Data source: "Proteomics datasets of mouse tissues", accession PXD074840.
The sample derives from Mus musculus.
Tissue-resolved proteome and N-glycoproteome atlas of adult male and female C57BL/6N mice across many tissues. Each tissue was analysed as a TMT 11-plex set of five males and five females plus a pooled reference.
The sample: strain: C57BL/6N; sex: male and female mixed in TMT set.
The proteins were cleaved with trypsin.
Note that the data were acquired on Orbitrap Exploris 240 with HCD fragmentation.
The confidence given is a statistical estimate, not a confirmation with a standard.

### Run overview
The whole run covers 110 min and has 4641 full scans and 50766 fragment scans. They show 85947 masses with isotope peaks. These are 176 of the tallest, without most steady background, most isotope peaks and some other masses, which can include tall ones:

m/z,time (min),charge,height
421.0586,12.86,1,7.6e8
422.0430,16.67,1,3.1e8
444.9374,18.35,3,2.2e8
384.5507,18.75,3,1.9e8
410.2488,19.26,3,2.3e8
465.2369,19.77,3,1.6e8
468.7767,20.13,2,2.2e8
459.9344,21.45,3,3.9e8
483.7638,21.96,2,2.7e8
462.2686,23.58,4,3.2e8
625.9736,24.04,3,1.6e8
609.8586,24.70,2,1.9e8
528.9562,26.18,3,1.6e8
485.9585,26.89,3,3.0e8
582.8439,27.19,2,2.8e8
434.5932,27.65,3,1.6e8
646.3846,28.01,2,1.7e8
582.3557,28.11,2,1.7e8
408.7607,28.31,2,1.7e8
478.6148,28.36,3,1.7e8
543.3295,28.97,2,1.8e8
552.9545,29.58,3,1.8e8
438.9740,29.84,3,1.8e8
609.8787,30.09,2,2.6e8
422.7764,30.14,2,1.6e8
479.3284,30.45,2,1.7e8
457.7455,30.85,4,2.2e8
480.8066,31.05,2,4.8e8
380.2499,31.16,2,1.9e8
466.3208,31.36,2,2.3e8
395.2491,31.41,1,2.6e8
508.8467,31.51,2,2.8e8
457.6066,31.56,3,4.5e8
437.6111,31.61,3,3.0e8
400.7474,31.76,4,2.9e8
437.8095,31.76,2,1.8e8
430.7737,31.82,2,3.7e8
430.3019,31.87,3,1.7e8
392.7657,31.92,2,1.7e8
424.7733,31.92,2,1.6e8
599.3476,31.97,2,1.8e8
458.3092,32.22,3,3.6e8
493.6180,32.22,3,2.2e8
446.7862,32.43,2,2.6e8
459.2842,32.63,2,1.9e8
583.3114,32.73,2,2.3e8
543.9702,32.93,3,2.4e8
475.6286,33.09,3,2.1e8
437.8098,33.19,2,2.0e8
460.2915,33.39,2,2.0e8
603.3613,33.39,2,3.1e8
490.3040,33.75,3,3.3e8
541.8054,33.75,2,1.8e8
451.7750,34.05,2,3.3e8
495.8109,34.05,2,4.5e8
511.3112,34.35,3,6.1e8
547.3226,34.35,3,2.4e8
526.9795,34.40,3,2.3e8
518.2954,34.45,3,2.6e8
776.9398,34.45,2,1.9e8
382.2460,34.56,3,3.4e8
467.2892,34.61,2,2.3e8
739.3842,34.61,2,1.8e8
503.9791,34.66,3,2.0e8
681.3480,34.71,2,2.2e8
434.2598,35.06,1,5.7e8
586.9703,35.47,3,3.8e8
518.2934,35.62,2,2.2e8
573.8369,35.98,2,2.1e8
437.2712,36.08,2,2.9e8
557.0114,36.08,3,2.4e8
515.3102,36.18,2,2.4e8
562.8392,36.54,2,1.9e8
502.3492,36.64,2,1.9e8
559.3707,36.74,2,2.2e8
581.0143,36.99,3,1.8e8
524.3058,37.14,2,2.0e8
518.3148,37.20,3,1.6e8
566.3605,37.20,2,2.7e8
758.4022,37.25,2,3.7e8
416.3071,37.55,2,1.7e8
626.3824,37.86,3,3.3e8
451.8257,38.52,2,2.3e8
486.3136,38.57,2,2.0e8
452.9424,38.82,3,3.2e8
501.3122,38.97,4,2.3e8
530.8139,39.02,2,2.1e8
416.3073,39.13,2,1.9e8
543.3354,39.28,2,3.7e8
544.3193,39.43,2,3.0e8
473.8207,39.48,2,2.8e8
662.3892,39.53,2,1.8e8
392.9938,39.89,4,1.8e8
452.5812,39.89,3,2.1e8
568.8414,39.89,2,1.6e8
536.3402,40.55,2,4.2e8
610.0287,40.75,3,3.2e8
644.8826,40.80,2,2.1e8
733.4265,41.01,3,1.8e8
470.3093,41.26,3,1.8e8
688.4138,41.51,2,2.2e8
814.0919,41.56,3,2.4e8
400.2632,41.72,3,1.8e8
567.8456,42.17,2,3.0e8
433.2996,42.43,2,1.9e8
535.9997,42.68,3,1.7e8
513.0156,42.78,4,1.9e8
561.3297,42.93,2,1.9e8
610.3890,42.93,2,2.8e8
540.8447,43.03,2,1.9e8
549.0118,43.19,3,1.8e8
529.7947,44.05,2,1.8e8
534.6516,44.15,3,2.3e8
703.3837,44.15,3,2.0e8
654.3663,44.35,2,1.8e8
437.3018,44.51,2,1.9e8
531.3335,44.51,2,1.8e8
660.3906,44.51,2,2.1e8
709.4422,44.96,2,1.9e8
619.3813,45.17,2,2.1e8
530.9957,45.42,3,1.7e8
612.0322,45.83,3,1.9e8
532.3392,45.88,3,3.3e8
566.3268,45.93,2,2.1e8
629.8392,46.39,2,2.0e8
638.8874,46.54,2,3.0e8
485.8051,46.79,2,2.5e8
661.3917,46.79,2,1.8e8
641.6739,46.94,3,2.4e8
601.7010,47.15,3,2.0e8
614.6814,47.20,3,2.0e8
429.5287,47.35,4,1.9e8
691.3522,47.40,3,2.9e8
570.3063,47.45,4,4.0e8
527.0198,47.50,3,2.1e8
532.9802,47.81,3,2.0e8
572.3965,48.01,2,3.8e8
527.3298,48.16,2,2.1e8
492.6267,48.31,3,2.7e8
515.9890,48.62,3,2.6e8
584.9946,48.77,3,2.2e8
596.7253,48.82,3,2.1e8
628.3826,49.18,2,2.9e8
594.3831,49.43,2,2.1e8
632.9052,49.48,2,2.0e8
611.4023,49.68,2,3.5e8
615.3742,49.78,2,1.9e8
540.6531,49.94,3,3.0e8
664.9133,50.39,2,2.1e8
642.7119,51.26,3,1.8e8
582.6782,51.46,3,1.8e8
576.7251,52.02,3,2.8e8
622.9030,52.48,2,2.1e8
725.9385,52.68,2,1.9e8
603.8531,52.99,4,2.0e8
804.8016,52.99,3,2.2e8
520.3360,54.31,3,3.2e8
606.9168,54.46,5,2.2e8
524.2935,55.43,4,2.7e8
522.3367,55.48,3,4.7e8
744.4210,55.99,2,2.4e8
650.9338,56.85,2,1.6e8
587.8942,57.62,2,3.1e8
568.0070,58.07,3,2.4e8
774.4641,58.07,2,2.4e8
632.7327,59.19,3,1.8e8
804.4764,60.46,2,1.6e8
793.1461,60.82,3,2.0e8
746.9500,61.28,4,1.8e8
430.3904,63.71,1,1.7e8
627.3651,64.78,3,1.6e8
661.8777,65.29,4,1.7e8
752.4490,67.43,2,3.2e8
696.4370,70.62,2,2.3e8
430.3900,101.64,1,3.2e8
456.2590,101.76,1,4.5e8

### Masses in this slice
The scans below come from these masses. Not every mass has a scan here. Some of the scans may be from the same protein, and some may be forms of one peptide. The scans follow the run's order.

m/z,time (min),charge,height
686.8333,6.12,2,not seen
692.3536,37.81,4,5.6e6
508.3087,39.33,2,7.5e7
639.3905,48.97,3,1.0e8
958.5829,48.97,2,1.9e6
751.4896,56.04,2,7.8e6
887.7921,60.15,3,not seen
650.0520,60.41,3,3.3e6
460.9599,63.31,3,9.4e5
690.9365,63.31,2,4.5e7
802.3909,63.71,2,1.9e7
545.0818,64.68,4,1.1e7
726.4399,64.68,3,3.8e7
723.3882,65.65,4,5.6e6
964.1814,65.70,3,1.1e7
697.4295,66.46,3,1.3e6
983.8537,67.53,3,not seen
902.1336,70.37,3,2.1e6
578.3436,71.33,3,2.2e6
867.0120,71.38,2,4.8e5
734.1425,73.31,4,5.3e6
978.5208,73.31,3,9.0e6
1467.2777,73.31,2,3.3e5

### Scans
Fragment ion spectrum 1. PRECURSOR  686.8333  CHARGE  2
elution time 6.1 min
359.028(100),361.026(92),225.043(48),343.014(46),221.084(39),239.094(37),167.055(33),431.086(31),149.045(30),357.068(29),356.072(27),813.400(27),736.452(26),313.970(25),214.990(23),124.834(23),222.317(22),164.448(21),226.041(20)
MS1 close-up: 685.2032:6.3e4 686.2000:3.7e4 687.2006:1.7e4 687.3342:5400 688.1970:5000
Call: [TMT6plex]-HTAC[Carbamidomethyl]NEQQR
Match confidence: weak, 60%
Competing matches: none
Source protein: E3 ubiquitin-protein ligase UBR4 (Ubr4, A2AN08), if the peptide is right
Peak annotations: b5 (813.400)

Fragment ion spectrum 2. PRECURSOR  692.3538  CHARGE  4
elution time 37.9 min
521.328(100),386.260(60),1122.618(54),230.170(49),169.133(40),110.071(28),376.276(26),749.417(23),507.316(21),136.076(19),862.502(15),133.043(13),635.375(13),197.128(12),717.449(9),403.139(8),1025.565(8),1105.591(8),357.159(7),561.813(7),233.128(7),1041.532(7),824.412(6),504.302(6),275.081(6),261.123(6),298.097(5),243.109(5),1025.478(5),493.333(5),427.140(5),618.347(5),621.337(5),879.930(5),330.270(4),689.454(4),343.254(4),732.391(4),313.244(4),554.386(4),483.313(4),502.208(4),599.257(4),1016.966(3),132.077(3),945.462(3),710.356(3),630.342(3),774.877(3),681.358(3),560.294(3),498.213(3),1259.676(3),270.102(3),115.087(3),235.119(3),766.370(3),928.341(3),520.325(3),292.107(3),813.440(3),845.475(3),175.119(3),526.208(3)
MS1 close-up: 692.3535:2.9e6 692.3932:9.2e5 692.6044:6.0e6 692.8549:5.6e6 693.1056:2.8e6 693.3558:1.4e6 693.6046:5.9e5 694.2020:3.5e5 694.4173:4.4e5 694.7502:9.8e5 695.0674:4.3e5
Call: YK[TMT6plex]PVC[Carbamidomethyl]NQVEC[Carbamidomethyl]HPYLNQMK[TMT6plex]
Match confidence: very strong, 99%
Competing matches: none
Source protein: Aldo-keto reductase family 1 member C21 (Akr1c21, Q91WR5)
Peak annotations: imm. H (110.071), imm. C(cam) (133.043), imm. Y (136.076), internal PV-CO (169.133), internal PV (197.128), cleaved tag (230.170), internal PY-CO (233.128), internal HP (235.119), internal NQ (243.109), internal PY (261.123), internal C[Carbamidomethyl]H-CO (270.102), internal C[Carbamidomethyl]N (275.081), internal C[Carbamidomethyl]H (298.097), internal PVC[Carbamidomethyl] (357.159), y1 (376.276), internal C[Carbamidomethyl]NQ (403.139), internal EC[Carbamidomethyl]H (427.140), a2 (493.333), internal VC[Carbamidomethyl]NQ (502.208), b2-NH3 (504.302), y2 (507.316), b2 (521.328), internal VEC[Carbamidomethyl]H (526.208), internal K[TMT6plex]PV (554.386), b7++ (560.294), y7++ (561.813), internal PVC[Carbamidomethyl]NQ (599.257), y3-NH3 (618.347), y8++ (630.342), y3 (635.375), a4 (689.454), y9++ (710.356), b4 (717.449), y4-NH3 (732.391), y4 (749.417), y10-NH3++ (766.370), y10++ (774.877), y11++ (824.412), y5-NH3 (845.475), y5 (862.502), y12-NH3++ (879.930), y13++ (945.462), y14-NH3++ (1016.966), y14++ (1025.478), y6 (1025.565), y7-NH3 (1105.591), y7 (1122.618), y8 (1259.676)

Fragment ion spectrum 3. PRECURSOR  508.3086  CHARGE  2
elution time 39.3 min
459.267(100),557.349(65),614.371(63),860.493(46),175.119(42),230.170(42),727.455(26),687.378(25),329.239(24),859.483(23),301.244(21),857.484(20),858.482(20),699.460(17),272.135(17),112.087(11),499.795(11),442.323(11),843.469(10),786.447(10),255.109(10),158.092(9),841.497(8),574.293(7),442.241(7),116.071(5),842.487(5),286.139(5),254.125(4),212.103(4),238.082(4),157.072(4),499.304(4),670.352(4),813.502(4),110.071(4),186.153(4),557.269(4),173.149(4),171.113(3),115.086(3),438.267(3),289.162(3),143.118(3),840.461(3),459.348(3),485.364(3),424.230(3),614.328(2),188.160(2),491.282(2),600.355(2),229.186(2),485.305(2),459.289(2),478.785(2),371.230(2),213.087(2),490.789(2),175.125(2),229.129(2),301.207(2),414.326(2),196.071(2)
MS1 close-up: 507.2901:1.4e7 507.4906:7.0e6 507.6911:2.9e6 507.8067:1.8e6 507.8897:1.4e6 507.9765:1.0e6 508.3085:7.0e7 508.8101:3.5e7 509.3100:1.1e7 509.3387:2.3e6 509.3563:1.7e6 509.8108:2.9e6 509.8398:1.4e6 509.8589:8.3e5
Call: [TMT6plex]-VLDGLNR
Match confidence: very strong, 99%
Competing matches: none
Source protein: Aldo-keto reductase family 1 member C21 (Akr1c21, Q91WR5)
Peak annotations: imm. R-NH3 (112.087), internal GL-CO (143.118), y1-NH3 (158.092), internal GL (171.113), y1 (175.119), cleaved tag (230.170), y2-NH3 (272.135), internal LDG (286.139), y2 (289.162), a1 (301.244), b1 (329.239), a2 (414.326), y4-NH3 (442.241), b2 (442.323), y4 (459.267), precursor-H2O++ (499.304), precursor-NH3++ (499.795), y5-NH3 (557.269), b3 (557.349), y5 (574.293), b4 (614.371), y6-NH3 (670.352), y6 (687.378), a5 (699.460), b5 (727.455), a6 (813.502), b6 (841.497)

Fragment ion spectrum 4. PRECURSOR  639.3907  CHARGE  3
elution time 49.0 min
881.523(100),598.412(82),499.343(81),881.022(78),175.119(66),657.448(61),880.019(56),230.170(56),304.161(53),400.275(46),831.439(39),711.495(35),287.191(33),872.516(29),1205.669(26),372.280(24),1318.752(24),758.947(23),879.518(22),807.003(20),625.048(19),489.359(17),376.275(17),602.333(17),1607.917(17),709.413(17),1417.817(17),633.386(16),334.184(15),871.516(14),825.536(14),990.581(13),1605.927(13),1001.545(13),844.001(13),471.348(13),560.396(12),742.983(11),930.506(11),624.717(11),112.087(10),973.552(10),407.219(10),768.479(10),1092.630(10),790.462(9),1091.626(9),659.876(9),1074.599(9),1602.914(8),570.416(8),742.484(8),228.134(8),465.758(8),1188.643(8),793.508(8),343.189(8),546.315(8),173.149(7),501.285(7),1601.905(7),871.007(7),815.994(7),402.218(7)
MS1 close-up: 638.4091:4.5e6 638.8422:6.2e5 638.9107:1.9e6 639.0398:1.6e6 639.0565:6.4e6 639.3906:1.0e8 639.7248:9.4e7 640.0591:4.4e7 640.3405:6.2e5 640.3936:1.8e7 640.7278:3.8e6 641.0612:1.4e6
Call: [TMT6plex]-GIVVLNTSLK[TMT6plex]EER
Match confidence: very strong, 99%
Competing matches: none
Source protein: Aldo-keto reductase family 1 member C21 (Akr1c21, Q91WR5)
Peak annotations: imm. R-NH3 (112.087), y1 (175.119), internal LN (228.134), cleaved tag (230.170), b1 (287.191), y2 (304.161), a2 (372.280), b2 (400.275), a3 (471.348), b3 (499.343), y7++ (546.315), a4 (570.416), b4 (598.412), precursor-H2O+++ (633.386), y9++ (659.876), y10++ (709.413), b5 (711.495), b10++ (742.484), b10++ isotope (742.983), y11++ (758.947), y4 (790.462), b11++ (807.003), b6 (825.536), y6-NH3 (973.552), y6 (990.581), y7-NH3 (1074.599), y7 (1091.626), y7 isotope (1092.630), y8-NH3 (1188.643), y8 (1205.669), y9 (1318.752), y10 (1417.817)

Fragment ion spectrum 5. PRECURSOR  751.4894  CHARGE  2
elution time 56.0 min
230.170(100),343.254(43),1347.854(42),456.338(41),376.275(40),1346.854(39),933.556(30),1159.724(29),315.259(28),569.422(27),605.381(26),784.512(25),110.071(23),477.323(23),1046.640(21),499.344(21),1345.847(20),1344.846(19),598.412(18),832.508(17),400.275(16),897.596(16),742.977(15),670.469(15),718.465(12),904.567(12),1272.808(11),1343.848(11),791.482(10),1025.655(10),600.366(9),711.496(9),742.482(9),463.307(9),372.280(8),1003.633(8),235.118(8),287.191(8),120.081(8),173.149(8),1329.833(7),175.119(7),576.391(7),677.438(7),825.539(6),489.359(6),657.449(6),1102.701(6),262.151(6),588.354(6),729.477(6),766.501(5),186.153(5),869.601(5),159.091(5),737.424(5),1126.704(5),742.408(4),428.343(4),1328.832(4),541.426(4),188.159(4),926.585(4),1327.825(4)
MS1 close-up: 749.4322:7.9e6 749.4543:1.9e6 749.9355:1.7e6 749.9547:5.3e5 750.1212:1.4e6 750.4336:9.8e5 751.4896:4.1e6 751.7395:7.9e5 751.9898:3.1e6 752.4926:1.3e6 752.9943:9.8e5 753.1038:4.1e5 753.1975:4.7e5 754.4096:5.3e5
Compared with scan 4, this peptide measures about 414.19 Da lighter. Shared peaks include that scan's b1, b2, b3, b4, b5 and b6. Shifted by that mass: that scan's y4 to 376.275 (y1 here), y6 to 576.391 (y3 here), y7 to 677.438 (y4 here), y8 to 791.482 (y5 here), y9 to 904.567 (y6 here).
Call: [TMT6plex]-GIVVLNTSLK[TMT6plex]
Match confidence: very strong, 99%
Competing matches: none
Source protein: Aldo-keto reductase family 1 member C21 (Akr1c21, Q91WR5)
Peak annotations: cleaved tag (230.170), b1 (287.191), a2 (372.280), y1 (376.275), b2 (400.275), y2 (489.359), b3 (499.344), y3 (576.391), b4 (598.412), y4 (677.438), b5 (711.496), precursor-H2O++ (742.482), precursor-NH3++ (742.977), y5 (791.482), b6 (825.539), y6 (904.567), b7 (926.585), y7 (1003.633), y8 (1102.701), b9 (1126.704)
Looks chimeric with: [TMT6plex]-ILLTNIQTK[TMT6plex] (2+, m/z 751.49): b2 (456.338), y2 (477.323), b3 (569.422), y3 (605.381), b4 (670.469), y4 (718.465), b5 (784.512), y5 (832.508), b6 (897.596), y6 (933.556), b7 (1025.655), y7 (1046.640), y8 (1159.724)

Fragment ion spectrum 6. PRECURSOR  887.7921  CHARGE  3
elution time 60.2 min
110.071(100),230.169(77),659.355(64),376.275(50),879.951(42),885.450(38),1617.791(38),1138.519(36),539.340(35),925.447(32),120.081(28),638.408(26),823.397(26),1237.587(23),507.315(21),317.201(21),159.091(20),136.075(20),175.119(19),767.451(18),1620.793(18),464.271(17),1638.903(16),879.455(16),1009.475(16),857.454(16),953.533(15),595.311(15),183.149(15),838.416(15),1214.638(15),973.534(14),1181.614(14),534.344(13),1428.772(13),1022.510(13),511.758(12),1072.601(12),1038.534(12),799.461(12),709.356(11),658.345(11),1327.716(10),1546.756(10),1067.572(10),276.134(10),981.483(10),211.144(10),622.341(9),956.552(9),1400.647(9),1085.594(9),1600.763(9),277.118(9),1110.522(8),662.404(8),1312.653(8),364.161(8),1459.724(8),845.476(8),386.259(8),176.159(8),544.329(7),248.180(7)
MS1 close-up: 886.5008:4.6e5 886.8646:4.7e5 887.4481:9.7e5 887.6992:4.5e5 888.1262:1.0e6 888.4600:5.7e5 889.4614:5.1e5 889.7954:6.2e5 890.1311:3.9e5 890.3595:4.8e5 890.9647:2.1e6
Call: IK[TMT6plex]ENMQVFEFQLSSEDMK[TMT6plex]
Match confidence: very strong, 99%
Competing matches: none
Source protein: Aldo-keto reductase family 1 member C21 (Akr1c21, Q91WR5)
Peak annotations: imm. F (120.081), cleaved tag (230.169), y1 (376.275), y2 (507.315), y3 (622.341), y5 (838.416), b5 (845.476), y6 (925.447), b6 (973.534), y7 (1038.534), b7 (1072.601)

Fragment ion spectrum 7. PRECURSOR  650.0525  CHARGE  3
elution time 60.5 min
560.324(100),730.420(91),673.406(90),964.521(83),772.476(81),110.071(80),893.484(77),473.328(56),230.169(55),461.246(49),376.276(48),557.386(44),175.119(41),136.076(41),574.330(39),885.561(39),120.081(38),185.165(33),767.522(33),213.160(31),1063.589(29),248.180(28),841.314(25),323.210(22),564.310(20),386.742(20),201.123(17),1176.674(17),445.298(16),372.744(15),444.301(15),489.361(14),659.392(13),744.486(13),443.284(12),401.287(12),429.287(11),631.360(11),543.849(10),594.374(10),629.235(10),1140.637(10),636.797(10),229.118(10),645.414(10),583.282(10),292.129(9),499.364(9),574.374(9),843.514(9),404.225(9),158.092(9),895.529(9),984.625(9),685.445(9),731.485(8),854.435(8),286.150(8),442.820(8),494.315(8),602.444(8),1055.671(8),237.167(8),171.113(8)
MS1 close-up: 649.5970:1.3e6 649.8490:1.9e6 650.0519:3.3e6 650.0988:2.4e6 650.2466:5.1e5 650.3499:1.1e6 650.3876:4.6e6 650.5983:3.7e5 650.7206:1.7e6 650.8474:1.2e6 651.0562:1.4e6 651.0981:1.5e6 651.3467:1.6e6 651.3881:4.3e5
Call: SK[TMT6plex]DIVLVAYGVLGTQR
Match confidence: very strong, 99%
Competing matches: none
Source protein: Aldo-keto reductase family 1 member C21 (Akr1c21, Q91WR5)
Peak annotations: imm. Y (136.076), y1-NH3 (158.092), internal VA (171.113), y1 (175.119), internal IV-CO (185.165), internal DI-CO (201.123), internal IV (213.160), internal DI (229.118), cleaved tag (230.169), y2-NH3 (286.150), internal AYG (292.129), b5++ (386.742), y3 (404.225), b6++ (443.284), b2 (445.298), y4 (461.246), b3 (560.324), y5 (574.330), a4 (645.414), b4 (673.406), internal K[TMT6plex]DIV (685.445), y7 (730.420), a5 (744.486), b5 (772.476), b6 (885.561), y8 (893.484), y9 (964.521), b7 (984.625), b8 (1055.671), y10 (1063.589), y11 (1176.674)

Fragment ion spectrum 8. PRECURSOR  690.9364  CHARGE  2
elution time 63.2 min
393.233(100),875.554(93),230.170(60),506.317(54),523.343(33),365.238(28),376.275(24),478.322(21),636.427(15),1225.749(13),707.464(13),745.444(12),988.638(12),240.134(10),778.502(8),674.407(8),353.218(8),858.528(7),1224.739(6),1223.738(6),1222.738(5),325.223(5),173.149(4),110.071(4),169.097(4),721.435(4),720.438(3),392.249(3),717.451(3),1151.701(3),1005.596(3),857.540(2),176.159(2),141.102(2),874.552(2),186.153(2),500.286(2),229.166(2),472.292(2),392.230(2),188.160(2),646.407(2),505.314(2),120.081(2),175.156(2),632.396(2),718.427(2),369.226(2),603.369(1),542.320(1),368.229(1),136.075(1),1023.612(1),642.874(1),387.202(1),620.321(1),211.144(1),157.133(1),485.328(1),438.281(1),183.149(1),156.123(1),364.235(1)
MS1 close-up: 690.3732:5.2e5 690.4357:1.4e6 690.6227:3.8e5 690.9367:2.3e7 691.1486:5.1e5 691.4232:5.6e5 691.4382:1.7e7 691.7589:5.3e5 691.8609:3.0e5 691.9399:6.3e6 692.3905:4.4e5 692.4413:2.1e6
Call: [TMT6plex]-YIPAAIFK[TMT6plex]
Match confidence: very strong, 99%
Competing matches: none
Source protein: Aldo-keto reductase family 1 member C21 (Akr1c21, Q91WR5)
Peak annotations: imm. F (120.081), imm. Y (136.075), internal PA-CO (141.102), internal PA (169.097), internal IP-CO (183.149), internal IP (211.144), cleaved tag (230.170), internal PAA (240.134), internal IPAA (353.218), a1 (365.238), y1 (376.275), b1 (393.233), y6++ (438.281), a2 (478.322), internal PAAIF (500.286), b2 (506.317), y2 (523.343), b3 (603.369), y3 (636.427), b4 (674.407), y4 (707.464), a5 (717.451), b5 (745.444), y5 (778.502), b6 (858.528), y6 (875.554), y7 (988.638), b7 (1005.596)

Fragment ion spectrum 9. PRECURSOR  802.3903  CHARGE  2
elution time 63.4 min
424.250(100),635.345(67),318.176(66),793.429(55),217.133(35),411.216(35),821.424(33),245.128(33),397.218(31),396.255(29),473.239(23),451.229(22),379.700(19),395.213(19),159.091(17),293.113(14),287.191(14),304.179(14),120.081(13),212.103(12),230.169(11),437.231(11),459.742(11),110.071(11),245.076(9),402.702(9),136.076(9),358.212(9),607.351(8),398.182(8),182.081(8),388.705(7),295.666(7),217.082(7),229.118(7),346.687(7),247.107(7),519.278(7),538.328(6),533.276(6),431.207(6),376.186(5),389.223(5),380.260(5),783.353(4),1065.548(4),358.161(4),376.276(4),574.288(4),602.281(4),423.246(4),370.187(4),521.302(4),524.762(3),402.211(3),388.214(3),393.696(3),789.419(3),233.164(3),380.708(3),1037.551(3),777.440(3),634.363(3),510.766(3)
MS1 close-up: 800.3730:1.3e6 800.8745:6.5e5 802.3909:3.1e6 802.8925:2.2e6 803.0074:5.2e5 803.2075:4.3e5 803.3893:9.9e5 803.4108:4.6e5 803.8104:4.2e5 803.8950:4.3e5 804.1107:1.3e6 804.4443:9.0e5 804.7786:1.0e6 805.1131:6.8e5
Call: [TMT6plex]-GHPNWPFLDEY
Match confidence: very strong, 99%
Competing matches: none
Source protein: Aldo-keto reductase family 1 member C21 (Akr1c21, Q91WR5)
Peak annotations: imm. H (110.071), imm. F (120.081), imm. Y (136.076), imm. W (159.091), y1 (182.081), internal PN (212.103), internal DE-CO (217.082), internal PF-CO (217.133), internal LD (229.118), cleaved tag (230.169), internal DE (245.076), internal PF (245.128), b1 (287.191), y2-H2O (293.113), internal LDE (358.161), internal PFL (358.212), internal FLD (376.186), a2 (396.255), internal PNW (398.182), b5-H2O++ (402.211), b5-NH3++ (402.702), b5++ (411.216), b2 (424.250), internal WPF (431.207), b6-NH3++ (451.229), b6++ (459.742), internal PFLD (473.239), b3 (521.302), b7-NH3++ (524.762), b7++ (533.276), internal PFLDE (602.281), a4 (607.351), b4 (635.345), y6 (783.353), a5 (793.429), b5 (821.424), a7 (1037.551), b7 (1065.548)

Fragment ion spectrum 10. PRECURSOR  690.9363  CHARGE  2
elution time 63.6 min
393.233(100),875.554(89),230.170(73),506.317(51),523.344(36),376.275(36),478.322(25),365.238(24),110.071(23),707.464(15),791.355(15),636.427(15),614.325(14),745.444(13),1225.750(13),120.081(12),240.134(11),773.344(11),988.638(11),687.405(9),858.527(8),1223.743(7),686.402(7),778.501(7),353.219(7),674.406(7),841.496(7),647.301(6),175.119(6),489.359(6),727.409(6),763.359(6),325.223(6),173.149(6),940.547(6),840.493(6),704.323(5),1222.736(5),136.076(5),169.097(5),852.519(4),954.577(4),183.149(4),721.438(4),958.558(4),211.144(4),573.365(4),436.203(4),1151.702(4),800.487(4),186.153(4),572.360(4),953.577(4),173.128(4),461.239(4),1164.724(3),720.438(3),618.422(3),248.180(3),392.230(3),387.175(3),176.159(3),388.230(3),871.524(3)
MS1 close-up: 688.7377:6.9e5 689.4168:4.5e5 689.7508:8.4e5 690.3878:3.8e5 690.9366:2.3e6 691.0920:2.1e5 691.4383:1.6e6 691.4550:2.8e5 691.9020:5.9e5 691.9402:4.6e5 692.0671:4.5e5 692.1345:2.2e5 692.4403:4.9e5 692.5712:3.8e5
Same precursor as scan 8 and at about the same time. Shared peaks include scan 8's b6, y1, y2, y3, y4, y5, y6 and y7.
Call: [TMT6plex]-YIPAAIFK[TMT6plex]
Match confidence: very strong, 99%
Competing matches: none
Source protein: Aldo-keto reductase family 1 member C21 (Akr1c21, Q91WR5)
Peak annotations: imm. F (120.081), imm. Y (136.076), internal PA (169.097), internal IP-CO (183.149), internal IP (211.144), cleaved tag (230.170), internal PAA (240.134), internal IPAA (353.219), a1 (365.238), y1 (376.275), b1 (393.233), a2 (478.322), b2 (506.317), y2 (523.344), y3 (636.427), b4 (674.406), y4 (707.464), b5 (745.444), y5 (778.501), b6 (858.527), y6 (875.554), y7 (988.638)

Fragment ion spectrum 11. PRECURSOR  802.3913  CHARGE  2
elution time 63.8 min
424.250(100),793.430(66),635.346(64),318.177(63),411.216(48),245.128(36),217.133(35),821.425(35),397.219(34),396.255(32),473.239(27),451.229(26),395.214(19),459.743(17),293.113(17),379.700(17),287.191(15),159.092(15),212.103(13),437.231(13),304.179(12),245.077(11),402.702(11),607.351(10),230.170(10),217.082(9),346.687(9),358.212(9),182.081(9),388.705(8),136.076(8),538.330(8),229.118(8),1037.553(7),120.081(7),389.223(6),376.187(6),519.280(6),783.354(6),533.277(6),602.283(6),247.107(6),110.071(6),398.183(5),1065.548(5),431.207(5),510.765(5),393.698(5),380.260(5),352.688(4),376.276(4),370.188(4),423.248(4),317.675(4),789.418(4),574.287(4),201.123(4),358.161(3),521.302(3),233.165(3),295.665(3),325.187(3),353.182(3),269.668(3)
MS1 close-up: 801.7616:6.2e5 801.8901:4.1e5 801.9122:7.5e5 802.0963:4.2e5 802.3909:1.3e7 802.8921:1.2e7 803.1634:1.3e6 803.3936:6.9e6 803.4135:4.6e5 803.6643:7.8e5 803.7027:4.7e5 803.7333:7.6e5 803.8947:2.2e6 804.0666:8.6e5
Same precursor as scan 9 and at about the same time. The peaks in common include that scan's b4, b5, b5++, b6++, b7, b7++, y1 and y6.
Call: [TMT6plex]-GHPNWPFLDEY
Match confidence: very strong, 99%
Competing matches: none
Source protein: Aldo-keto reductase family 1 member C21 (Akr1c21, Q91WR5)
Peak annotations: imm. H (110.071), imm. F (120.081), imm. Y (136.076), imm. W (159.092), y1 (182.081), internal LD-CO (201.123), internal PN (212.103), internal DE-CO (217.082), internal PF-CO (217.133), internal LD (229.118), cleaved tag (230.170), internal DE (245.077), internal PF (245.128), b1 (287.191), y2-H2O (293.113), internal LDE (358.161), internal PFL (358.212), internal FLD (376.187), a2 (396.255), internal PNW (398.183), b5-NH3++ (402.702), b5++ (411.216), b2 (424.250), internal WPF (431.207), b6-NH3++ (451.229), b6++ (459.743), internal PFLD (473.239), b3 (521.302), b7++ (533.277), internal PFLDE (602.283), a4 (607.351), b4 (635.346), y6 (783.354), a5 (793.430), b5 (821.425), a7 (1037.553), b7 (1065.548)

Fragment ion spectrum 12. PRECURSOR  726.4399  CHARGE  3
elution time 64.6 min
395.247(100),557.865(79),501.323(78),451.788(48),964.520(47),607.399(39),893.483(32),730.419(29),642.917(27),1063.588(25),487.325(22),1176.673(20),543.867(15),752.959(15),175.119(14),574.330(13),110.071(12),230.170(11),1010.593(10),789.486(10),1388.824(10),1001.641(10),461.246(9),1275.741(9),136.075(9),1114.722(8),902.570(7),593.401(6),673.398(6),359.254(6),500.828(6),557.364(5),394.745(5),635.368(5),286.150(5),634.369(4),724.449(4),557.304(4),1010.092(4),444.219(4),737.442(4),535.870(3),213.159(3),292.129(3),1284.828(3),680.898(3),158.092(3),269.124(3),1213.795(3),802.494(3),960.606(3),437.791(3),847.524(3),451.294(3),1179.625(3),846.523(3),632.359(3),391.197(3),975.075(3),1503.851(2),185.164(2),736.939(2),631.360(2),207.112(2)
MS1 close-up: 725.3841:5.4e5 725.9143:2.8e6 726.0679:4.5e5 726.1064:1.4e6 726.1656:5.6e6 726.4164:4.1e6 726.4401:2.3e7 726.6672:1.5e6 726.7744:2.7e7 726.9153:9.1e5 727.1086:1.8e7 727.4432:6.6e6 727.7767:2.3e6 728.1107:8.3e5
Against scan 7, this peptide measures about 229.16 Da heavier. The peaks in common include that scan's y1, y4, y5, y7, y8, y9, y10 and y11. Shifted by that mass, divided by the ion's charge: that scan's b3 to 789.486, b4 to 902.570, b5 to 1001.641, b5++ to 501.323, b6 to 1114.722.
Call: [TMT6plex]-SK[TMT6plex]DIVLVAYGVLGTQR
Match confidence: very strong, 99%
Competing matches: none
Source protein: Aldo-keto reductase family 1 member C21 (Akr1c21, Q91WR5)
Peak annotations: imm. Y (136.075), y1-NH3 (158.092), y1 (175.119), internal IV-CO (185.164), internal IV (213.159), cleaved tag (230.170), y2-NH3 (286.150), internal AYG (292.129), internal VAYG (391.197), b3++ (395.247), y4-NH3 (444.219), b4++ (451.788), y4 (461.246), b5++ (501.323), y5-NH3 (557.304), b6++ (557.865), y5 (574.330), b7++ (607.399), b8++ (642.917), y6 (673.398), b9++ (724.449), y7 (730.419), b10++ (752.959), b3 (789.486), b11++ (802.494), y8 (893.483), b4 (902.570), y9 (964.520), b5 (1001.641), y10 (1063.588), b6 (1114.722), y11 (1176.673), b7 (1213.795), y12 (1275.741), b8 (1284.828), y13 (1388.824), y14 (1503.851)

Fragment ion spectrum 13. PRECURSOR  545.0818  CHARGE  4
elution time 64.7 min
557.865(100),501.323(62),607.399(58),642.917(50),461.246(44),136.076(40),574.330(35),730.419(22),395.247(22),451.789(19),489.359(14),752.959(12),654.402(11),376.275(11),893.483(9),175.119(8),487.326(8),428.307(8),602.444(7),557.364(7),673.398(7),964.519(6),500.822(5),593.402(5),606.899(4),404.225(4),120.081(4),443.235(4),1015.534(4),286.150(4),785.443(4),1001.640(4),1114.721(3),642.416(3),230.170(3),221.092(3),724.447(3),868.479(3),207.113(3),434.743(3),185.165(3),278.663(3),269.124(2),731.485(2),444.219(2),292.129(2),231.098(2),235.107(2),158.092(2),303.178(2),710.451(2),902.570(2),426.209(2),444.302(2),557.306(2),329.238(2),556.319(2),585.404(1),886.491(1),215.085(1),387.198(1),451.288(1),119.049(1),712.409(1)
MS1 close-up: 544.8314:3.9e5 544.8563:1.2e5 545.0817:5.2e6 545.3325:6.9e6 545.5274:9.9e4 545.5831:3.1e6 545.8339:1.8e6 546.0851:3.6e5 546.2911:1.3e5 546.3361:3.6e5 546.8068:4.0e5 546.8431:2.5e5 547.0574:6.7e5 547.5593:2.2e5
Same neutral mass as scan 12, in a different charge state and at about the same time. Recurring here: scan 12's b10++, y1, y4, y5, y6, y7, y8 and y9.
Call: [TMT6plex]-SK[TMT6plex]DIVLVAYGVLGTQR
Match confidence: very strong, 99%
Competing matches: none
Source protein: Aldo-keto reductase family 1 member C21 (Akr1c21, Q91WR5)
Peak annotations: imm. Y (136.076), y1-NH3 (158.092), y1 (175.119), internal AY-CO (207.113), internal YG (221.092), cleaved tag (230.170), internal AY (235.107), y5-H2O++ (278.663), y2-NH3 (286.150), internal AYG (292.129), y2 (303.178), y3-NH3 (387.198), b3++ (395.247), y3 (404.225), y4-H2O (443.235), y4-NH3 (444.219), b4++ (451.789), y4 (461.246), b5++ (501.323), y5-H2O (556.319), y5-NH3 (557.306), b6++ (557.865), y5 (574.330), b7++ (607.399), b8++ (642.917), y6 (673.398), y7-H2O (712.409), b9++ (724.447), y7 (730.419), b10++ (752.959), y8 (893.483), b4 (902.570), y9 (964.519), b5 (1001.640), b6 (1114.721)

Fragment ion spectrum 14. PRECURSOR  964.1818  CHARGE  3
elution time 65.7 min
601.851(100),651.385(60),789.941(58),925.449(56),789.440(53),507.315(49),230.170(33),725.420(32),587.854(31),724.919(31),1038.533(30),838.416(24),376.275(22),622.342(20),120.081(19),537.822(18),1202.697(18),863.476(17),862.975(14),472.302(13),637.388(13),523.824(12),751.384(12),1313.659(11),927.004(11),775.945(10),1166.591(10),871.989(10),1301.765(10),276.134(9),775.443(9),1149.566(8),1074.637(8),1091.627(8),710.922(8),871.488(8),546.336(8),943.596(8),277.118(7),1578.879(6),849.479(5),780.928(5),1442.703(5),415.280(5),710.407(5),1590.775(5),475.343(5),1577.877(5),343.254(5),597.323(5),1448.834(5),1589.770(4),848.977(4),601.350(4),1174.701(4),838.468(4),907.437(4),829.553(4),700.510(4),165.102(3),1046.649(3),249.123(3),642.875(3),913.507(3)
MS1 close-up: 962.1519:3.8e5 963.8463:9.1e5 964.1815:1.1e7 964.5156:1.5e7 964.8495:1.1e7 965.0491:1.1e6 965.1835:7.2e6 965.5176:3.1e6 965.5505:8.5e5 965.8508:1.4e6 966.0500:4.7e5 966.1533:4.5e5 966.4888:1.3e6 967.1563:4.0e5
Against scan 6, the neutral mass is about 229.17 Da heavier. The peaks in common include that scan's y1, y2, y3, y5, y6 and y7. Shifted by that mass: that scan's b5 to 1074.637, b6 to 1202.697, b7 to 1301.765.
Call: [TMT6plex]-IK[TMT6plex]ENMQVFEFQLSSEDMK[TMT6plex]
Match confidence: very strong, 99%
Competing matches: none
Source protein: Aldo-keto reductase family 1 member C21 (Akr1c21, Q91WR5)
Peak annotations: imm. F (120.081), cleaved tag (230.170), internal FE-CO (249.123), internal FQ (276.134), internal FE (277.118), b1 (343.254), y1 (376.275), b3++ (415.280), b4++ (472.302), y2 (507.315), b5++ (537.822), internal K[TMT6plex]EN (601.350), b6++ (601.851), y3 (622.342), b7-NH3++ (642.875), b7++ (651.385), b2 (700.510), b8++ (724.919), b8++ isotope (725.420), y4 (751.384), b9-NH3++ (780.928), b9++ (789.440), b9++ isotope (789.941), b3 (829.553), y5 (838.416), b10++ (862.975), b10++ isotope (863.476), y6-H2O (907.437), y6 (925.449), b11++ (927.004), b4 (943.596), y7 (1038.533), a5 (1046.649), b5 (1074.637), y8-NH3 (1149.566), y8 (1166.591), a6 (1174.701), b6 (1202.697), b7 (1301.765), y9 (1313.659), y10 (1442.703), b8 (1448.834), b9 (1577.877), b9 isotope (1578.879), y11 (1589.770), y11 isotope (1590.775)
Looks chimeric with: [TMT6plex]-GYFIQPTVFGDVK[TMT6plex] (2+, m/z 965.05): y2 (475.343), b3 (597.323), b4 (710.407), b5 (838.468), y8 (1091.627)

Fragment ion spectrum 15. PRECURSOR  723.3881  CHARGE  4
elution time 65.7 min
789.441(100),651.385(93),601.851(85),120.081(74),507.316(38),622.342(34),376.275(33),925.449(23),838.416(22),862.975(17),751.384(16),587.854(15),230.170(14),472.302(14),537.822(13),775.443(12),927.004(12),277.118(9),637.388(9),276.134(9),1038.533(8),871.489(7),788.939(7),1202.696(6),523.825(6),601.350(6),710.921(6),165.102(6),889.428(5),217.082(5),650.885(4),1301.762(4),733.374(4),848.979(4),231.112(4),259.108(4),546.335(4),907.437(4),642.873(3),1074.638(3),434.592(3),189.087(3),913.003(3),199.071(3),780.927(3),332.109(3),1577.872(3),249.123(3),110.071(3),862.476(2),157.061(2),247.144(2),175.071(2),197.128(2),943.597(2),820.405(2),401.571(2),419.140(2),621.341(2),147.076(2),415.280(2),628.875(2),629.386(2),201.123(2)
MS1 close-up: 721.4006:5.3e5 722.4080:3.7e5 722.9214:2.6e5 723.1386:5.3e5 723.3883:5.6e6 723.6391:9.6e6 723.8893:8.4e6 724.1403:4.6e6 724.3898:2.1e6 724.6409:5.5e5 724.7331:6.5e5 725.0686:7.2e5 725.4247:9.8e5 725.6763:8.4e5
Same neutral mass as scan 14, at another charge and at about the same time. Recurring here: scan 14's b11++, y1, y2, y3, y4, y5, y6 and y7.
Call: [TMT6plex]-IK[TMT6plex]ENMQVFEFQLSSEDMK[TMT6plex]
Match confidence: very strong, 99%
Competing matches: none
Source protein: Aldo-keto reductase family 1 member C21 (Akr1c21, Q91WR5)
Peak annotations: imm. F (120.081), internal SS-CO (147.076), internal SS-H2O (157.061), internal SS (175.071), internal SE-CO (189.087), internal SE-H2O (199.071), internal LS (201.123), internal SE (217.082), cleaved tag (230.170), internal VF (247.144), internal FE-CO (249.123), internal FE-H2O (259.108), internal FQ (276.134), internal FE (277.118), internal SED (332.109), y1 (376.275), b3++ (415.280), internal SSED (419.140), b4++ (472.302), y2 (507.316), b5++ (537.822), internal K[TMT6plex]EN (601.350), b6++ (601.851), y3 (622.342), b7-NH3++ (642.873), b7++ (651.385), y4-H2O (733.374), y4 (751.384), b9-NH3++ (780.927), b9++ (789.441), y5-H2O (820.405), y5 (838.416), b10++ (862.975), y6-H2O (907.437), y6 (925.449), b11++ (927.004), b4 (943.597), y7 (1038.533), b5 (1074.638), b6 (1202.696), b7 (1301.762), b9 (1577.872)

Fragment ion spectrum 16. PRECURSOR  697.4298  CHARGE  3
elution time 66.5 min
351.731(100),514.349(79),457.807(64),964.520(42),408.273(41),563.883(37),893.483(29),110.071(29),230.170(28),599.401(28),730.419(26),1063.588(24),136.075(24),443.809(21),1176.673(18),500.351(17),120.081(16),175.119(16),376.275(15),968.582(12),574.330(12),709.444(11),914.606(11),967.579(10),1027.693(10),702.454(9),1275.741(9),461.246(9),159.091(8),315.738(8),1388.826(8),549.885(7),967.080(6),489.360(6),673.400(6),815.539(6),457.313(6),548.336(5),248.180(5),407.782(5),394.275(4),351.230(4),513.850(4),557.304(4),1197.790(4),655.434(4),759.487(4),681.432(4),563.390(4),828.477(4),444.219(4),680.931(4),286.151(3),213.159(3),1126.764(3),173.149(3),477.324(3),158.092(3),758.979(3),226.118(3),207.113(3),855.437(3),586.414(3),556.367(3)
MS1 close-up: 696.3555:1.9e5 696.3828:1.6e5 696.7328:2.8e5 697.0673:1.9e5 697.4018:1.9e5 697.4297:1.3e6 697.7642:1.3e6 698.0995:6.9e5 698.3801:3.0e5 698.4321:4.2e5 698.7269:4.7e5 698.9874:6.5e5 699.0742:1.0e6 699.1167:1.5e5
Compared with scan 12, the neutral mass is about 87.03 Da lighter. Recurring here: scan 12's y6, y7, y8, y9, y10, y11, y12 and y13. Moved by the same mass, divided by the ion's charge: scan 12's b3 to 702.454 (b2 here), b3++ to 351.731 (b2++ here), b4 to 815.539 (b3 here), b4++ to 408.273 (b3++ here), b5 to 914.606 (b4 here).
Call: [TMT6plex]-K[TMT6plex]DIVLVAYGVLGTQR
Match confidence: very strong, 99%
Competing matches: none
Source protein: Aldo-keto reductase family 1 member C21 (Akr1c21, Q91WR5)
Peak annotations: imm. Y (136.075), y1-NH3 (158.092), y1 (175.119), internal IV (213.159), cleaved tag (230.170), y2-NH3 (286.151), b2++ (351.731), b3++ (408.273), y4-NH3 (444.219), b4++ (457.807), y4 (461.246), b5++ (514.349), y5-NH3 (557.304), b6++ (563.883), y5 (574.330), b7++ (599.401), y6 (673.400), b8++ (680.931), b8++ isotope (681.432), b2 (702.454), b9++ (709.444), y7 (730.419), b10++ (758.979), b10++ isotope (759.487), b3 (815.539), y8 (893.483), b4 (914.606), y9 (964.520), b5 (1027.693), y10 (1063.588), b6 (1126.764), y11 (1176.673), b7 (1197.790), y12 (1275.741), y13 (1388.826)

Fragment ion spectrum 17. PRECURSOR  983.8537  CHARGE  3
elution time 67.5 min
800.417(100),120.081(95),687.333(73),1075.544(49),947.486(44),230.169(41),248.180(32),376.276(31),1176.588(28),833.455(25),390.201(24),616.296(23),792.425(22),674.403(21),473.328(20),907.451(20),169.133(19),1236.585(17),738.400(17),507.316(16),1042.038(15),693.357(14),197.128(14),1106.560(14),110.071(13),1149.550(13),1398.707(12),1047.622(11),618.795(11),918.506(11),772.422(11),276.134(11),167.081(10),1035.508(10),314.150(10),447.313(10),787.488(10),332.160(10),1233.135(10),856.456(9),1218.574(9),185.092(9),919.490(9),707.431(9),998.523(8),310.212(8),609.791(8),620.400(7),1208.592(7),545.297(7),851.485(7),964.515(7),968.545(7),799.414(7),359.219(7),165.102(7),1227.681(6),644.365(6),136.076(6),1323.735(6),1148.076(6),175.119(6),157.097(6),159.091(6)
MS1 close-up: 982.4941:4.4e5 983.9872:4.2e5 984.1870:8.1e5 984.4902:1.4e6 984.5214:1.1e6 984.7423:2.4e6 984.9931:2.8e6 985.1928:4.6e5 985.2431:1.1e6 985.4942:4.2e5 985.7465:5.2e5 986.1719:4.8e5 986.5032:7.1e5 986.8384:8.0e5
Call: [TMT6plex]-YGGWVDQNSPVLLDEPVLGSM[Oxidation]AK[TMT6plex]
Match confidence: very strong, 99%
Competing matches: none
Source protein: Aldo-keto reductase family 1 member C21 (Akr1c21, Q91WR5)
Peak annotations: imm. Y (136.076), imm. W (159.091), cleaved tag (230.169), y1 (376.276), y2 (447.313), y5-CH4SO (674.403), b4 (693.357), y5 (738.400), y6-CH4SO (787.488), b5 (792.425), y6 (851.485), b6 (907.451), b7 (1035.508), b8 (1149.550), a9 (1208.592), b9-H2O (1218.574), y10-CH4SO (1227.681), b9 (1236.585)

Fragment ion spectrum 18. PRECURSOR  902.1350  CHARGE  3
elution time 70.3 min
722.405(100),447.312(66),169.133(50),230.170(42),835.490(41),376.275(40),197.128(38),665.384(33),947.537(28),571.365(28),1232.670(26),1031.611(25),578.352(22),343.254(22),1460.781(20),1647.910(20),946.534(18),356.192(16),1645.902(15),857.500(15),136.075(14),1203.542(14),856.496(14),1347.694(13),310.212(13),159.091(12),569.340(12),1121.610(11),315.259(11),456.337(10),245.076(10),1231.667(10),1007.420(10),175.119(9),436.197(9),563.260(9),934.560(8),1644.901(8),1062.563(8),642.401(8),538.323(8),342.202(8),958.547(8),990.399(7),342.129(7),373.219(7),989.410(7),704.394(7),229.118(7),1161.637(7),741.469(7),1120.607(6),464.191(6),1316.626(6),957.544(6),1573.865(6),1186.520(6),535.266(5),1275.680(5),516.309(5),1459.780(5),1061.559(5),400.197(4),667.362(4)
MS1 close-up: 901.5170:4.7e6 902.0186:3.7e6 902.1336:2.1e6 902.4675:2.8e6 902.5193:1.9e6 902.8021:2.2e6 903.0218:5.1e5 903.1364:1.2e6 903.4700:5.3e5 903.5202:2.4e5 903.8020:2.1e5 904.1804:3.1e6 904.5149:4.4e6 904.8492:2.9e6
Call: YGGWVDQNSPVLLDEPVLGSMAK[TMT6plex]
Match confidence: very strong, 99%
Competing matches: none
Source protein: Aldo-keto reductase family 1 member C21 (Akr1c21, Q91WR5)
Peak annotations: imm. Y (136.075), imm. W (159.091), internal PV-CO (169.133), internal PV (197.128), internal LD (229.118), cleaved tag (230.170), internal DE (245.076), internal PVL (310.212), internal DEP (342.129), internal LLD (342.202), y1 (376.275), internal GGWV (400.197), a4 (436.197), y2 (447.312), b4 (464.191), y8++ (516.309), a5 (535.266), internal PVLLD (538.323), b5 (563.260), y3 (578.352), y4 (665.384), internal PVLLDE (667.362), y5-H2O (704.394), y5 (722.405), y6 (835.490), y7 (934.560), b9-H2O (989.410), b9-NH3 (990.399), b9 (1007.420), y8 (1031.611), y18-H2O++ (1062.563), b11-NH3 (1186.520), b11 (1203.542), y10 (1275.680), b12 (1316.626)

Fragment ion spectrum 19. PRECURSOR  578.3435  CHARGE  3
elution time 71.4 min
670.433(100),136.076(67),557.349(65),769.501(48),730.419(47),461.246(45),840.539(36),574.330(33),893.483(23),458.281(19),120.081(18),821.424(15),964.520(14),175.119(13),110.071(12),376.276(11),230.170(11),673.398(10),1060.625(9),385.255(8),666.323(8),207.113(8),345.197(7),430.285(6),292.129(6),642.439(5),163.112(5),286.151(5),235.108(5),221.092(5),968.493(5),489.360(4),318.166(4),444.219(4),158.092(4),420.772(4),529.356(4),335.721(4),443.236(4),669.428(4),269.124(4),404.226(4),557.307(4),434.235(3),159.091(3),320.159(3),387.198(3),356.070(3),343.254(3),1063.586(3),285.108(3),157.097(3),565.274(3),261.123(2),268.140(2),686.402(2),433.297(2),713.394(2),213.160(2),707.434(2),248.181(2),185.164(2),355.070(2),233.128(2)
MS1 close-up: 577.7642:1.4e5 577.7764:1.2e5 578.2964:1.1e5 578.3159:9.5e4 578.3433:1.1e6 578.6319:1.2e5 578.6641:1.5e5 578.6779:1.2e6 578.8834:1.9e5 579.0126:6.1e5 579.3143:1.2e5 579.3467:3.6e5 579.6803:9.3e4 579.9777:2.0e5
Relative to scan 7, the neutral mass is about 215.13 Da lighter. The peaks in common include that scan's y1, y3, y4, y5, y7, y8, y9 and y10. Shifted by that mass: that scan's b3 to 345.197 (b1 here), b4 to 458.281 (b2 here), b5 to 557.349 (b3 here), b6 to 670.433 (b4 here), b7 to 769.501 (b5 here).
Call: [TMT6plex]-DIVLVAYGVLGTQR
Match confidence: very strong, 99%
Competing matches: none
Source protein: Aldo-keto reductase family 1 member C21 (Akr1c21, Q91WR5)
Peak annotations: imm. Y (136.076), internal GV (157.097), y1-NH3 (158.092), y1 (175.119), internal IV-CO (185.164), internal AY-CO (207.113), internal IV (213.160), internal YG (221.092), cleaved tag (230.170), internal AY (235.108), y2-NH3 (286.151), internal AYG (292.129), internal YGV (320.159), b1 (345.197), y3-NH3 (387.198), y3 (404.226), a2 (430.285), y4-H2O (443.236), y4-NH3 (444.219), b2 (458.281), y4 (461.246), a3 (529.356), y5-NH3 (557.307), b3 (557.349), y5 (574.330), a4 (642.439), b4 (670.433), y6 (673.398), y13-NH3++ (686.402), y7-NH3 (713.394), y7 (730.419), b5 (769.501), b6 (840.539), y8 (893.483), y9 (964.520), b8 (1060.625), y10 (1063.586)

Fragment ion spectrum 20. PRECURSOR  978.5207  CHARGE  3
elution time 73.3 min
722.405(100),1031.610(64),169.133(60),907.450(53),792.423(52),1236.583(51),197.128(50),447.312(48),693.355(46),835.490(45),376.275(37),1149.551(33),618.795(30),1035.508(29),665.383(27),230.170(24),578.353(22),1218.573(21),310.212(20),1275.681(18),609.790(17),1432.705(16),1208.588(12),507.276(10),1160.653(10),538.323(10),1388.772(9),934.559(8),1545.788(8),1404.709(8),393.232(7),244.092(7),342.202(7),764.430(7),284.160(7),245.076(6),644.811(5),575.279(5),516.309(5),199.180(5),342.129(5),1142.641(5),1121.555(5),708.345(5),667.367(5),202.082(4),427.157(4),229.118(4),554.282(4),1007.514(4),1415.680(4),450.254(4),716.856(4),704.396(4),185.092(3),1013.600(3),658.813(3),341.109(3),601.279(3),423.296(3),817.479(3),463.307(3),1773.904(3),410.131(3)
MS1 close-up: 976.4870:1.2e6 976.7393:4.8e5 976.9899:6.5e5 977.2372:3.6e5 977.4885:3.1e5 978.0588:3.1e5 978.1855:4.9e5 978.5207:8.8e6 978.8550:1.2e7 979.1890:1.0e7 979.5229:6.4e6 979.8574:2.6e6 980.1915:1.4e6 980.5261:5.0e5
Relative to scan 18, the neutral mass is about 229.16 Da heavier. The peaks in common include scan 18's y3, y4, y5, y6, y7, y8, y8++ and y10. Shifted by that mass: that scan's b4 to 693.355, b5 to 792.423, b9 to 1236.583, b11 to 1432.705, b12 to 1545.788.
Call: [TMT6plex]-YGGWVDQNSPVLLDEPVLGSMAK[TMT6plex]
Match confidence: very strong, 99%
Competing matches: none
Source protein: Aldo-keto reductase family 1 member C21 (Akr1c21, Q91WR5)
Peak annotations: internal PV-CO (169.133), internal SP (185.092), internal PV (197.128), internal NS (202.082), internal LD (229.118), cleaved tag (230.170), internal DQ (244.092), internal DE (245.076), internal SPV (284.160), internal PVL (310.212), internal DEP (342.129), internal LLD (342.202), y1 (376.275), b1 (393.232), internal PVLL (423.296), y2 (447.312), b2 (450.254), b3 (507.276), y8++ (516.309), internal PVLLD (538.323), y3 (578.353), y4 (665.383), internal PVLLDE (667.367), b4 (693.355), y5-H2O (704.396), y5 (722.405), a5 (764.430), b5 (792.423), y6-H2O (817.479), y6 (835.490), b6 (907.450), y7 (934.559), a7 (1007.514), y8-H2O (1013.600), y8 (1031.610), b7 (1035.508), a8 (1121.555), y9-H2O (1142.641), b8 (1149.551), y9 (1160.653), a9 (1208.588), b9-H2O (1218.573), b9 (1236.583), y10 (1275.681), y11 (1388.772), a11 (1404.709), b11-NH3 (1415.680), b11 (1432.705), b12 (1545.788), b14 (1773.904)

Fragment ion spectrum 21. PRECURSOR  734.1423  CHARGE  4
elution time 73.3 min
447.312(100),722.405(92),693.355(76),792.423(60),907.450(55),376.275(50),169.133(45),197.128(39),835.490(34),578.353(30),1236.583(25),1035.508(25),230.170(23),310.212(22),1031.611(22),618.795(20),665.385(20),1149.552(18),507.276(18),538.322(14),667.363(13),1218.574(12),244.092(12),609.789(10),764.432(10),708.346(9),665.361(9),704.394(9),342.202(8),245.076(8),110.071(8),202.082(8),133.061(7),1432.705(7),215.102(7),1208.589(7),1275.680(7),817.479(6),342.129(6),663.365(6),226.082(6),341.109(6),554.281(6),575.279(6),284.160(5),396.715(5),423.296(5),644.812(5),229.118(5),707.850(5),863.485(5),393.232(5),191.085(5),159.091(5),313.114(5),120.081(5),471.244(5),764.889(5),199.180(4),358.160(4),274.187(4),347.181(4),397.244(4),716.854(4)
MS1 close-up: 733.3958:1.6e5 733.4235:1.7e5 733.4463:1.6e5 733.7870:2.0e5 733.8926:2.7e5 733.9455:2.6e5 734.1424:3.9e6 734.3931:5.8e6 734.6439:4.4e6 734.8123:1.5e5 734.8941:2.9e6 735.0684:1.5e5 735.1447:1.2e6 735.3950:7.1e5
The same neutral mass as scan 20, in a different charge state and at about the same time. The peaks in common include scan 20's y1, y2, y3, y4, y5, y6, y8 and y10.
Call: [TMT6plex]-YGGWVDQNSPVLLDEPVLGSMAK[TMT6plex]
Match confidence: very strong, 99%
Competing matches: none
Source protein: Aldo-keto reductase family 1 member C21 (Akr1c21, Q91WR5)
Peak annotations: imm. W (159.091), internal PV-CO (169.133), internal PV (197.128), internal NS (202.082), internal VD (215.102), internal LD (229.118), cleaved tag (230.170), internal DQ (244.092), internal DE (245.076), internal SPV (284.160), internal PVL (310.212), internal DEP (342.129), internal LLD (342.202), internal LDE (358.160), y1 (376.275), b1 (393.232), internal SPVL (397.244), internal PVLL (423.296), y2 (447.312), internal LLDE (471.244), b3 (507.276), internal PVLLD (538.322), y3 (578.353), a4 (665.361), y4 (665.385), internal PVLLDE (667.363), b4 (693.355), y5-H2O (704.394), y5 (722.405), a5 (764.432), b5 (792.423), y6-H2O (817.479), y6 (835.490), b6 (907.450), y8 (1031.611), b7 (1035.508), b8 (1149.552), a9 (1208.589), b9-H2O (1218.574), b9 (1236.583), y10 (1275.680), b11 (1432.705)

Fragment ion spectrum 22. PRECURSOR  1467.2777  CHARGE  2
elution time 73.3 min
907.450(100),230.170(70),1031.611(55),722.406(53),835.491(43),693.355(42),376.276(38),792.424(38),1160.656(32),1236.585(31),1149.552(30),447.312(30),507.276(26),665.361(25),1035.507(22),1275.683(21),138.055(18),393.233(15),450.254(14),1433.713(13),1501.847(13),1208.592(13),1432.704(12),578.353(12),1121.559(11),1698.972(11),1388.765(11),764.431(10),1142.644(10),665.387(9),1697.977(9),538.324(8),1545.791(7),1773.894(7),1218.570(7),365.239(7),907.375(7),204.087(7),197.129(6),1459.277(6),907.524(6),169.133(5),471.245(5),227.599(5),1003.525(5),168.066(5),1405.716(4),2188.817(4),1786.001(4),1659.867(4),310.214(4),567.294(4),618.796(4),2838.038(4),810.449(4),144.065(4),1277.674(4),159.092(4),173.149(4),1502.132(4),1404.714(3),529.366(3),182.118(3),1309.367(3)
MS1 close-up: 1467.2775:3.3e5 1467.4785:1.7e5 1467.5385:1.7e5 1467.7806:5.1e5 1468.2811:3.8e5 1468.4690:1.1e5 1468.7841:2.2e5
Same neutral mass as scan 20, at another charge and at about the same time. Shared peaks include scan 20's y3, y4, y5, y6, y8, y9, y10 and y11.
Call: [TMT6plex]-YGGWVDQNSPVLLDEPVLGSMAK[TMT6plex]
Match confidence: very strong, 99%
Competing matches: none
Source protein: Aldo-keto reductase family 1 member C21 (Akr1c21, Q91WR5)
Peak annotations: imm. W (159.092), internal PV-CO (169.133), internal PV (197.129), cleaved tag (230.170), internal PVL (310.214), a1 (365.239), y1 (376.276), b1 (393.233), y2 (447.312), b2 (450.254), internal LLDE (471.245), b3 (507.276), internal PVLLD (538.324), y3 (578.353), a4 (665.361), y4 (665.387), b4 (693.355), y5 (722.406), a5 (764.431), b5 (792.424), y6 (835.491), b6 (907.450), y8 (1031.611), b7 (1035.507), a8 (1121.559), y9-H2O (1142.644), b8 (1149.552), y9 (1160.656), a9 (1208.592), b9-H2O (1218.570), b9 (1236.585), y10 (1275.683), y11 (1388.765), a11 (1404.714), a11 isotope (1405.716), b11 (1432.704), b11 isotope (1433.713), y12 (1501.847), b12 (1545.791), y14 (1697.977), y14 isotope (1698.972), b14 (1773.894)

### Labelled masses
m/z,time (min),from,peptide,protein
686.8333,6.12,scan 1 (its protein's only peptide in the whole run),[TMT6plex]-HTAC[Carbamidomethyl]NEQQR (uncertain),"Ubr4, if the peptide is right (rests on one peptide)"
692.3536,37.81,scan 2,YK[TMT6plex]PVC[Carbamidomethyl]NQVEC[Carbamidomethyl]HPYLNQMK[TMT6plex],Akr1c21
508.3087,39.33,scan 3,[TMT6plex]-VLDGLNR,Akr1c21
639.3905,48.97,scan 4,[TMT6plex]-GIVVLNTSLK[TMT6plex]EER,Akr1c21
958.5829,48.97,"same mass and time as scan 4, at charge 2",[TMT6plex]-GIVVLNTSLK[TMT6plex]EER,Akr1c21
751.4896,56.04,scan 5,[TMT6plex]-GIVVLNTSLK[TMT6plex],Akr1c21
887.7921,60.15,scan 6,IK[TMT6plex]ENMQVFEFQLSSEDMK[TMT6plex],Akr1c21
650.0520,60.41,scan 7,SK[TMT6plex]DIVLVAYGVLGTQR,Akr1c21
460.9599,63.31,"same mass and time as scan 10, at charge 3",[TMT6plex]-YIPAAIFK[TMT6plex],Akr1c21
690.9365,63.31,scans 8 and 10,[TMT6plex]-YIPAAIFK[TMT6plex],Akr1c21
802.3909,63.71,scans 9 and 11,[TMT6plex]-GHPNWPFLDEY,Akr1c21
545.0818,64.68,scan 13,[TMT6plex]-SK[TMT6plex]DIVLVAYGVLGTQR,Akr1c21
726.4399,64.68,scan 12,[TMT6plex]-SK[TMT6plex]DIVLVAYGVLGTQR,Akr1c21
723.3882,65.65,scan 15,[TMT6plex]-IK[TMT6plex]ENMQVFEFQLSSEDMK[TMT6plex],Akr1c21
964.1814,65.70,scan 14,[TMT6plex]-IK[TMT6plex]ENMQVFEFQLSSEDMK[TMT6plex],Akr1c21
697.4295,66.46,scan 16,[TMT6plex]-K[TMT6plex]DIVLVAYGVLGTQR,Akr1c21
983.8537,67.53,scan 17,[TMT6plex]-YGGWVDQNSPVLLDEPVLGSM[Oxidation]AK[TMT6plex],Akr1c21
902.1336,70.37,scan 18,YGGWVDQNSPVLLDEPVLGSMAK[TMT6plex],Akr1c21
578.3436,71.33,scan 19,[TMT6plex]-DIVLVAYGVLGTQR,Akr1c21
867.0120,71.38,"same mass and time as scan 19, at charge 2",[TMT6plex]-DIVLVAYGVLGTQR,Akr1c21
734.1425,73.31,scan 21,[TMT6plex]-YGGWVDQNSPVLLDEPVLGSMAK[TMT6plex],Akr1c21
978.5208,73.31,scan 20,[TMT6plex]-YGGWVDQNSPVLLDEPVLGSMAK[TMT6plex],Akr1c21
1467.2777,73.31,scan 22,[TMT6plex]-YGGWVDQNSPVLLDEPVLGSMAK[TMT6plex],Akr1c21

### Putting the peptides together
- Scans 2, 3, 4, 5, 6, 7, 8, 9, 10, 11, 12, 13, 14, 15, 16, 17, 18, 19, 20, 21 and 22: 11 peptides of Aldo-keto reductase family 1 member C21 (Akr1c21, Q91WR5). These scans cover residues 184-201, 208-246, 264-301 and 305-323 of its 323 residues.